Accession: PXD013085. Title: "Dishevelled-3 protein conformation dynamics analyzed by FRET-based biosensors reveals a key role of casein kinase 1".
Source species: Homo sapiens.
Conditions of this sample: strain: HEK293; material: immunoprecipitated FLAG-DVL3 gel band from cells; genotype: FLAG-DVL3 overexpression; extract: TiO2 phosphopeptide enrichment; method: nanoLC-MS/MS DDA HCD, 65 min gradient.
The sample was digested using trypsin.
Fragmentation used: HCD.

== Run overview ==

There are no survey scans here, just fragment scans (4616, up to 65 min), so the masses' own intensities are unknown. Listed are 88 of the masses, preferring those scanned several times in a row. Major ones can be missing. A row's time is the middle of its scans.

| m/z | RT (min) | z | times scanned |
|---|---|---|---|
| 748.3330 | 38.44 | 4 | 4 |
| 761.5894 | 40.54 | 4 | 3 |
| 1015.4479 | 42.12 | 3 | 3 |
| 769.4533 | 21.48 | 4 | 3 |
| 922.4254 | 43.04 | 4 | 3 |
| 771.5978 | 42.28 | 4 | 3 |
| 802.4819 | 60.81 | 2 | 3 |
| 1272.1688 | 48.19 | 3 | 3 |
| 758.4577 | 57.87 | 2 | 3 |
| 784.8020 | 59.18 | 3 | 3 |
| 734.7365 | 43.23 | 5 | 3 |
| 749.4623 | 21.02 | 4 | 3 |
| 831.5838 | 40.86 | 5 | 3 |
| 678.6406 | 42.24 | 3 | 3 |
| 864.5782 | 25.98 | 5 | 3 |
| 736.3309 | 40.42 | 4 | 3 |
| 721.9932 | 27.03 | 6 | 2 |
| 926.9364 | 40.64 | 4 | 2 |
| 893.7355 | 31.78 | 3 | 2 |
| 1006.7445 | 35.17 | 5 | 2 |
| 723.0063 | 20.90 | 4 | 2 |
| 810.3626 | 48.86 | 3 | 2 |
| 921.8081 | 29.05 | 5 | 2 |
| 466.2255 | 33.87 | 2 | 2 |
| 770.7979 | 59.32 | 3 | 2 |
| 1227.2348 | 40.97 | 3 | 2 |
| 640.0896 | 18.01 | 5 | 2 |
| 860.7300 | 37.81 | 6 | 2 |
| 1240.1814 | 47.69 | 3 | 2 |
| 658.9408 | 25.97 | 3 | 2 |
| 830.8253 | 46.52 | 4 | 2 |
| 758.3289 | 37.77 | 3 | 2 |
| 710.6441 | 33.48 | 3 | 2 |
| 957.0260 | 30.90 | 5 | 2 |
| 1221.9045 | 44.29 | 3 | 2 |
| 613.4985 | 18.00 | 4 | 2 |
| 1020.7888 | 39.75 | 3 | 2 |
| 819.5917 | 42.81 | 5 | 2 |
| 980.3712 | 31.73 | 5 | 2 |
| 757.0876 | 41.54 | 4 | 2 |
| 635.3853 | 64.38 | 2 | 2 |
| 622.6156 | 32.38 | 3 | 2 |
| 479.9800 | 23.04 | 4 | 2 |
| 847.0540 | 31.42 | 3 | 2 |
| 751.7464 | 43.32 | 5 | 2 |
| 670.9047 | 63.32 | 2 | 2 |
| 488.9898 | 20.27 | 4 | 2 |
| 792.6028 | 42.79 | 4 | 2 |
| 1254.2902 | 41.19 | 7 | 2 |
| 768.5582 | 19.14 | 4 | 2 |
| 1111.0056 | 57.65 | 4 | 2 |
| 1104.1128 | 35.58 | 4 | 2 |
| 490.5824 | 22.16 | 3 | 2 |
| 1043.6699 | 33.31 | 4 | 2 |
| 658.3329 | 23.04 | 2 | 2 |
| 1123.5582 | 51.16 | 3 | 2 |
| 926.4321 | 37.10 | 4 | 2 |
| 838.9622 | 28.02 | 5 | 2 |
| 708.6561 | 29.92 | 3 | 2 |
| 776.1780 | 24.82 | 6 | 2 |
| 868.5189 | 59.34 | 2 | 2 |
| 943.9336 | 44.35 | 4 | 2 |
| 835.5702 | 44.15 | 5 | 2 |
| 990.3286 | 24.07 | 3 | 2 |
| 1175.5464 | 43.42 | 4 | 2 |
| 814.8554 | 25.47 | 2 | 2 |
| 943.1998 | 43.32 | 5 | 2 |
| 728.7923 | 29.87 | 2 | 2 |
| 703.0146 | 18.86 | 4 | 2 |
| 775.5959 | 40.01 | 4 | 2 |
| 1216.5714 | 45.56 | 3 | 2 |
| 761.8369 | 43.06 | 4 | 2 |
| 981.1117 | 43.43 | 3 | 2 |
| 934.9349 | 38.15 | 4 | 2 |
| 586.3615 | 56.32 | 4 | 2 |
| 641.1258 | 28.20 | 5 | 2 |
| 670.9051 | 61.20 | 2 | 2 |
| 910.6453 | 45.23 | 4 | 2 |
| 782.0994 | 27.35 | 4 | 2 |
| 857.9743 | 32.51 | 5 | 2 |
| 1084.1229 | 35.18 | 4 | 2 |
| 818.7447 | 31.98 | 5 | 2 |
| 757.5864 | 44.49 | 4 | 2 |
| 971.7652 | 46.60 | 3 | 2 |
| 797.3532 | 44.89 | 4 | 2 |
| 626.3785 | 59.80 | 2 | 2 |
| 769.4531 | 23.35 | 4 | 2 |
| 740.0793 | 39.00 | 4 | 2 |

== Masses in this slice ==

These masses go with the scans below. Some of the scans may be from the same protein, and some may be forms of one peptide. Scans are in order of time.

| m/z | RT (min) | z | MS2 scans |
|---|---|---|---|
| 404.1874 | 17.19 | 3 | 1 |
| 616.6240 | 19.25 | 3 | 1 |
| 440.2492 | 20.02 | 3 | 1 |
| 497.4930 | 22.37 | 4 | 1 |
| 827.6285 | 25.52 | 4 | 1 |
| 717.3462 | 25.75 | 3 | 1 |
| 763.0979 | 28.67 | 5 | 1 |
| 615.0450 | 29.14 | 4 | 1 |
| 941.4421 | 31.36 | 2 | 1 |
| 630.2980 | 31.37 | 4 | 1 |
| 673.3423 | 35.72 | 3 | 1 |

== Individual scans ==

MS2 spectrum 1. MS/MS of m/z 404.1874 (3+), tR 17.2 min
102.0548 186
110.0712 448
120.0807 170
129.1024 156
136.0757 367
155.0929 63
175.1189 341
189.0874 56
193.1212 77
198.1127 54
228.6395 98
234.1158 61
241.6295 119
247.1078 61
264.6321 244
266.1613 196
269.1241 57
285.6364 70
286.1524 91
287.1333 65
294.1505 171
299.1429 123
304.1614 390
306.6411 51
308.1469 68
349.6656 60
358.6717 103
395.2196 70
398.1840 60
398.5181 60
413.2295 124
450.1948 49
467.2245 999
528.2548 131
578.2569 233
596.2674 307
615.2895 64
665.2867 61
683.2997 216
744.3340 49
Best candidate: HKFDSEYER
Probability: 99%
Other candidates: nothing close
Fragment annotation: 102.0548: Imm-E, 110.0712: Imm-H, 120.0807: Imm-F, 136.0757: Imm-Y, 175.1189: y1, 198.1127: b3-18^2, 234.1158: y3^2, 264.6321: b4^2, 266.1613: b2, 286.1524: y2-18, 287.1333: y2-17, 299.1429: b5-18^2, 304.1614: y2, 308.1469: b5^2, 395.2196: b3-18, 398.1840: precursor-18^3, 398.5181: precursor-18^3 isotope, 413.2295: b3, 450.1948: y3-17, 467.2245: y3, 528.2548: b4, 578.2569: y4-18, 596.2674: y4, 615.2895: b5, 665.2867: y5-18, 683.2997: y5, 744.3340: b6

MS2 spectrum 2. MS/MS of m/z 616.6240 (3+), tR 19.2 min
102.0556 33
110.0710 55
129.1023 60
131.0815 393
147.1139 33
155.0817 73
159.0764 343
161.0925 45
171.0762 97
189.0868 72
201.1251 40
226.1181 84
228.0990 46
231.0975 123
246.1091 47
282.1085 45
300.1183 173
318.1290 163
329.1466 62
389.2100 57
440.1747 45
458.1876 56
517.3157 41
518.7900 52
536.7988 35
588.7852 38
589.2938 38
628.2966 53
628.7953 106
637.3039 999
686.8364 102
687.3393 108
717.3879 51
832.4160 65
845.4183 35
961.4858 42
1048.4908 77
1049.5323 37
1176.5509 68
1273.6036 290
Best candidate: SASTEVPGASEDAEKNQK
Probability: 99%
Other candidates: nothing close
Fragment annotation: 102.0556: Imm-E, 129.1023: y1-18, 131.0815: a2, 147.1139: y1, 155.0817: internal-PG, 159.0764: b2, 161.0925: internal-ST-28, 171.0762: internal-ST-18, 189.0868: internal-ST, 226.1181: internal-PGA, 228.0990: b3-18, 231.0975: internal-TE, 246.1091: b3, 300.1183: internal-STE-18, 318.1290: internal-STE, 329.1466: b4-18, 389.2100: y3, 458.1876: b5-18, 517.3157: y4, 588.7852: y11^2, 628.2966: y12-18^2, 628.7953: y12-17^2, 637.3039: y12^2, 686.8364: y13^2, 687.3393: y13^2 isotope, 717.3879: y6, 832.4160: y7, 1048.4908: y9, 1176.5509: y11, 1273.6036: y12

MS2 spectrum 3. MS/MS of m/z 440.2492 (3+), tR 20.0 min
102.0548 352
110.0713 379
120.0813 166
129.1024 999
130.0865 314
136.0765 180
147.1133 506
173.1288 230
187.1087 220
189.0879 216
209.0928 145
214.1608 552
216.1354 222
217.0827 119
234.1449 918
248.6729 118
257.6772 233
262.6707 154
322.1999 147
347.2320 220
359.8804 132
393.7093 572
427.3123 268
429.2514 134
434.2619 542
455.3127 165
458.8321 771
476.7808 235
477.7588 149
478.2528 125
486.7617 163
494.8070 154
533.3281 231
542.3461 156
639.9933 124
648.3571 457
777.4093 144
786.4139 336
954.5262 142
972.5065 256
Best candidate: RKGLSEDVSISK
Probability: 99%
Other candidates: nothing close
Fragment annotation: 102.0548: Imm-E, 129.1024: y1-18, 130.0865: y1-17, 147.1133: y1, 187.1087: internal-VS, 189.0879: internal-SE-28, 216.1354: y2-18, 217.0827: internal-SE, 234.1449: y2, 262.6707: b5-18^2, 347.2320: y3, 393.7093: b7^2, 427.3123: a4, 434.2619: y4, 455.3127: b4, 477.7588: b9-18^2, 478.2528: b9-17^2, 486.7617: b9^2, 533.3281: y5, 542.3461: b5, 648.3571: y6, 777.4093: y7, 786.4139: b7, 972.5065: b9

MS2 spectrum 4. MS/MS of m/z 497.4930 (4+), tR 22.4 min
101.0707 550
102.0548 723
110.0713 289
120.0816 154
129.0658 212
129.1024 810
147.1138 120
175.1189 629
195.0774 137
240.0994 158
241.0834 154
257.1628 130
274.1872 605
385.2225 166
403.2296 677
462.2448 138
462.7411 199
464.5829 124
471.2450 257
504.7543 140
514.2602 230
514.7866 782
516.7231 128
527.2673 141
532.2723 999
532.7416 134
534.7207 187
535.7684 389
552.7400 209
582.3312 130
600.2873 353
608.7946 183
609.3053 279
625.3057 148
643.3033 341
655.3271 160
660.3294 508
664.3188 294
Best candidate: KFELQHGTEEQQEEVR
Probability: 99%
Other candidates: nothing close
Fragment annotation: 101.0707: Imm-Q, 102.0548: Imm-E, 110.0713: Imm-H, 120.0816: Imm-F, 175.1189: y1, 257.1628: y2-17, 274.1872: y2, 385.2225: y3-18, 403.2296: y3, 462.2448: b8-18^2, 471.2450: b8^2, 514.2602: y4-18, 532.2723: y4, 535.7684: b9^2, 600.2873: b10^2, 643.3033: y5-17, 660.3294: y5, 664.3188: b11^2

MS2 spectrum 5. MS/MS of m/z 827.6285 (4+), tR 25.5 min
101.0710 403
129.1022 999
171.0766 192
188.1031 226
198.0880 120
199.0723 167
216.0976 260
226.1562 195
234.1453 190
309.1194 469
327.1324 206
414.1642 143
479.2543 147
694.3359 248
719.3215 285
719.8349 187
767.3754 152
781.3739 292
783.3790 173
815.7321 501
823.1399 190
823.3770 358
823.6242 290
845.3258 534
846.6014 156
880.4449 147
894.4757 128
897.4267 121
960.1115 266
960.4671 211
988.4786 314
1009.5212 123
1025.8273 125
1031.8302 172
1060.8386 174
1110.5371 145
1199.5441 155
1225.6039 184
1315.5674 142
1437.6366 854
Best candidate: QSQSSTEDPKDEPAELKPDSEDLSSQSSASK
Probability: 90%
Other candidates: nothing close
Fragment annotation: 101.0710: a1, 129.1022: y1-18, 188.1031: a2, 198.0880: b2-18, 199.0723: b2-17, 216.0976: b2, 226.1562: internal-PK, 234.1453: y2, 327.1324: b3-17, 414.1642: b4-17, 479.2543: y5, 694.3359: y7, 719.3215: y14^2, 781.3739: y8, 783.3790: y15^2, 815.7321: y23^3, 823.1399: precursor-18^4, 823.3770: precursor-17^4, 823.6242: precursor-17^4 isotope, 845.3258: b8-18, 988.4786: y19^2, 1437.6366: y14

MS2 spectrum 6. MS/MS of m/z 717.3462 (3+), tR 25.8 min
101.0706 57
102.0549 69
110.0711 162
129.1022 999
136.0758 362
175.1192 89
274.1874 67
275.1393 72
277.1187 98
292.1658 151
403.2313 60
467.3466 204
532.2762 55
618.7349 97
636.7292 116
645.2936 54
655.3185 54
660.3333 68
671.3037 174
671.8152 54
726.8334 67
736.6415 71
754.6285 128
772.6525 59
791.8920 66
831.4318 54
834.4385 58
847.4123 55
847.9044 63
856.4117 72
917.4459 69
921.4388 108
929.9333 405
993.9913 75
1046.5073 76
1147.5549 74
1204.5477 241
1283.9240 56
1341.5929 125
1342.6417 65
Relative to scan 4, this peptide measures about 163.07 Da heavier. The peaks in common include that scan's y1, y2, y3, y4 and y5.
Best candidate: YKFELQHGTEEQQEEVR
Probability: 90%
Other candidates: nothing close
Fragment annotation: 101.0706: Imm-Q, 102.0549: Imm-E, 110.0711: Imm-H, 136.0758: Imm-Y, 175.1192: y1, 274.1874: y2, 275.1393: b2-17, 277.1187: internal-FE, 292.1658: b2, 403.2313: y3, 532.2762: y4, 660.3333: y5, 671.3037: y11^2, 726.8334: y12-17^2, 791.8920: y13^2, 856.4117: y14^2, 917.4459: y7, 929.9333: y15^2, 993.9913: y16^2, 1204.5477: y10, 1341.5929: y11

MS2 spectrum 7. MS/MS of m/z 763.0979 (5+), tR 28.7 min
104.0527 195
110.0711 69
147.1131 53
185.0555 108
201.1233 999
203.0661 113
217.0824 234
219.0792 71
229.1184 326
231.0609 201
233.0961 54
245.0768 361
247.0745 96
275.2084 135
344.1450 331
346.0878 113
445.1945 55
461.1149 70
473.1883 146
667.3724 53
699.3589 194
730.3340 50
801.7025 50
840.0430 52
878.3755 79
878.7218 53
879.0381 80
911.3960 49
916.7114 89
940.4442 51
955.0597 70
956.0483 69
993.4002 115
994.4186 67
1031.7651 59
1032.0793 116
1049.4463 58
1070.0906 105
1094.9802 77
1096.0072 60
Best candidate: DLDEMDDDDDDDDVGDHDDDHPGM(+15.99)EVVLHEDKK
Probability: 85%
Other candidates: nothing close
Fragment annotation: 104.0527: Imm-M, 110.0711: Imm-H, 147.1131: y1, 201.1233: a2, 203.0661: internal-DD-28, 217.0824: internal-DE-28, 219.0792: internal-MD-28, 229.1184: b2, 231.0609: internal-DD, 245.0768: internal-DE, 247.0745: internal-MD, 275.2084: y2, 344.1450: b3, 346.0878: internal-DDD, 445.1945: a4, 461.1149: internal-DDDD, 473.1883: b4, 699.3589: y12^2, 730.3340: y19^3, 801.7025: y21^3, 840.0430: y22^3, 878.3755: y23^3, 916.7114: y24^3, 940.4442: y16^2, 955.0597: y25^3, 993.4002: y26^3, 1070.0906: y28^3, 1094.9802: y19^2

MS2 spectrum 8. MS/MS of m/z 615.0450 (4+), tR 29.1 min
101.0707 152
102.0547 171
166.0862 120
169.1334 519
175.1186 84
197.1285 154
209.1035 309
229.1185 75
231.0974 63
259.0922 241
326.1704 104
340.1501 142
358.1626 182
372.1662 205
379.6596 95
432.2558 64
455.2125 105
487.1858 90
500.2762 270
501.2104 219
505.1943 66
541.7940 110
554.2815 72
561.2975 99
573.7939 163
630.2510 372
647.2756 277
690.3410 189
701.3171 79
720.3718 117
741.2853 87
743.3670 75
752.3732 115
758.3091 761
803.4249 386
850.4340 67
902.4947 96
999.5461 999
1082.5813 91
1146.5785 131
Best candidate: AHYEEQPVEEVM(+15.99)PVLEEKER
Probability: 99%
Other candidates: nothing close
Fragment annotation: 101.0707: Imm-Q, 102.0547: Imm-E, 169.1334: internal-PV-28, 175.1186: y1, 197.1285: internal-PV, 209.1035: b2, 229.1185: internal-VE, 231.0974: internal-EE-28, 259.0922: internal-EE, 326.1704: internal-PVE, 340.1501: internal-VEE-18, 358.1626: internal-VEE, 372.1662: b3, 379.6596: b6^2, 432.2558: y3, 455.2125: internal-PVEE, 500.2762: y8^2, 501.2104: b4, 505.1943: internal-EEVM(+15.99), 541.7940: y9-64^2, 554.2815: internal-PVEEV, 561.2975: y4, 573.7939: y9^2, 630.2510: b5, 690.3410: y5, 701.3171: internal-PVEEVM(+15.99), 720.3718: y12-64^2, 741.2853: b6-17, 743.3670: y12-18^2, 752.3732: y12^2, 758.3091: b6, 803.4249: y6, 850.4340: y14^2, 902.4947: y7, 999.5461: y8, 1082.5813: y9-64, 1146.5785: y9

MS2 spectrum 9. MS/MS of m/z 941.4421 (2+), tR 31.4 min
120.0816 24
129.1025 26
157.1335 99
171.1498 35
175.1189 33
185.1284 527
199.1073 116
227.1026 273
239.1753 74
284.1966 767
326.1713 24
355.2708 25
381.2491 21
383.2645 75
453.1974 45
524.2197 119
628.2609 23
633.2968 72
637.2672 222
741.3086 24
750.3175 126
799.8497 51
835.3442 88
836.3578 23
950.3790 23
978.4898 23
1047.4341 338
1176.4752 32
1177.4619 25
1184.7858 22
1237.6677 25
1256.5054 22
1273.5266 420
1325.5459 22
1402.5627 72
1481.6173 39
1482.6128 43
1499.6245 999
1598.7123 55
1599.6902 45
Best candidate: ALVVPEPEPDSDSNQER
Probability: 99%
Other candidates: nothing close
Fragment annotation: 157.1335: a2, 175.1189: y1, 185.1284: b2, 199.1073: internal-PE-28, 227.1026: internal-PE, 284.1966: b3, 326.1713: internal-VPE, 355.2708: a4, 383.2645: b4, 453.1974: internal-PEPE, 524.2197: y9^2, 628.2609: y11-18^2, 633.2968: y5, 637.2672: y11^2, 741.3086: y13-18^2, 750.3175: y13^2, 799.8497: y14^2, 950.3790: y8, 1047.4341: y9, 1176.4752: y10, 1256.5054: y11-17, 1273.5266: y11, 1402.5627: y12, 1481.6173: y13-18, 1482.6128: y13-18 isotope, 1499.6245: y13

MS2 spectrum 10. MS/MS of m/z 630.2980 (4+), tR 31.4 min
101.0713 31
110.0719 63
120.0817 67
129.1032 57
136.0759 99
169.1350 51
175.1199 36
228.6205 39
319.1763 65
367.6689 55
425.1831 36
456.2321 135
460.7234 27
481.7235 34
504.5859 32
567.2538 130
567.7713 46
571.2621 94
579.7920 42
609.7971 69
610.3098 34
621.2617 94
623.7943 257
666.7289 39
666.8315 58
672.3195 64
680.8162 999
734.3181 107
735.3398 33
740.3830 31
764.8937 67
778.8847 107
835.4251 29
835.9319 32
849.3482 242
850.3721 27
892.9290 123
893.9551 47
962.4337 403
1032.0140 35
Best candidate: RDSFDDRGPSLNPVLDYDHGSR
Probability: 99%
Other candidates: nothing close
Fragment annotation: 110.0719: Imm-H, 120.0817: Imm-F, 136.0759: Imm-Y, 175.1199: y1, 228.6205: y4^2, 319.1763: y3, 367.6689: y6^2, 425.1831: y7^2, 456.2321: y4, 481.7235: y8^2, 567.2538: b10^2, 571.2621: y5, 579.7920: y10^2, 621.2617: b5, 623.7943: b11^2, 680.8162: b12^2, 734.3181: y6, 778.8847: b14^2, 835.4251: b15^2, 835.9319: b15^2 isotope, 849.3482: y7, 892.9290: b16^2, 962.4337: y8

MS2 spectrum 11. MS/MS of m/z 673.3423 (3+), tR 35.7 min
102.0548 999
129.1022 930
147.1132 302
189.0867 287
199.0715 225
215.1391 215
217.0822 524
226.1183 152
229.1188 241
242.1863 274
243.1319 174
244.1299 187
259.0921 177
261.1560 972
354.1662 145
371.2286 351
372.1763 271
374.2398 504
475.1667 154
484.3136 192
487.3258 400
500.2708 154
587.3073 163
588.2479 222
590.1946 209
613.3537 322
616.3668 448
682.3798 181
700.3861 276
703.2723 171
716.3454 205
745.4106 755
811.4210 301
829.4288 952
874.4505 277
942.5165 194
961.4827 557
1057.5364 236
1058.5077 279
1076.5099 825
Best candidate: LKEIESEIDSEEELINK
Probability: 99%
Other candidates: nothing close
Fragment annotation: 102.0548: Imm-E, 129.1022: y1-18, 147.1132: y1, 189.0867: internal-ES-28, 199.0715: internal-ES-18, 215.1391: internal-EI-28, 217.0822: internal-ES, 229.1188: internal-ID, 242.1863: b2, 243.1319: internal-EI, 244.1299: y2-17, 259.0921: internal-EE, 261.1560: y2, 354.1662: internal-EIE-18, 371.2286: b3, 372.1763: internal-EIE, 374.2398: y3, 475.1667: internal-SEEE, 484.3136: b4, 487.3258: y4, 500.2708: internal-KEIE, 613.3537: b5, 616.3668: y5, 682.3798: b6-18, 700.3861: b6, 745.4106: y6, 811.4210: b7-18, 829.4288: b7, 874.4505: y7, 942.5165: b8, 961.4827: y8, 1057.5364: b9, 1058.5077: y9-18, 1076.5099: y9

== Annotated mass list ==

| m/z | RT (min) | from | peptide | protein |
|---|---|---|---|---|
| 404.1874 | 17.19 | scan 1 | HKFDSEYER | MATR3 |
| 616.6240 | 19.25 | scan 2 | SASTEVPGASEDAEKNQK | AXIN1 |
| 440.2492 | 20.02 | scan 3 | RKGLSEDVSISK | EFTUD2 |
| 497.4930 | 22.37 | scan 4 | KFELQHGTEEQQEEVR | PRPF6 |
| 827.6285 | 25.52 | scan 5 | QSQSSTEDPKDEPAELKPDSEDLSSQSSASK | RNF20 |
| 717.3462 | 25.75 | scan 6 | YKFELQHGTEEQQEEVR | PRPF6 |
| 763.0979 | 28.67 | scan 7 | DLDEMDDDDDDDDVGDHDDDHPGM(+15.99)EVVLHEDKK | EFTUD2 |
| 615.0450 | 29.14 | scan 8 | AHYEEQPVEEVM(+15.99)PVLEEKER | SND1 |
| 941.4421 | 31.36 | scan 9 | ALVVPEPEPDSDSNQER | RNF20 |
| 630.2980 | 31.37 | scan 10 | RDSFDDRGPSLNPVLDYDHGSR | MATR3 |
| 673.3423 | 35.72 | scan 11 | LKEIESEIDSEEELINK | MCM6 |

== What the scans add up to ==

- Scans 1 and 10: 2 peptides of Matrin-3 (MATR3, P43243). These scans cover residues 186-207 and 244-252 of its 847 residues.
- Scans 3 and 7: 2 peptides of 116 kDa U5 small nuclear ribonucleoprotein component (EFTUD2, Q15029). These scans cover residues 32-64 and 940-951 of its 972 residues.
- Scans 4 and 6: 2 peptides of Pre-mRNA-processing factor 6 (PRPF6, O94906). These scans cover residues 882-898 of its 941 residues.
- Scans 5 and 9: 2 peptides of E3 ubiquitin-protein ligase BRE1A (RNF20, Q5VTR2). These scans cover residues 126-142 and 521-551 of its 975 residues.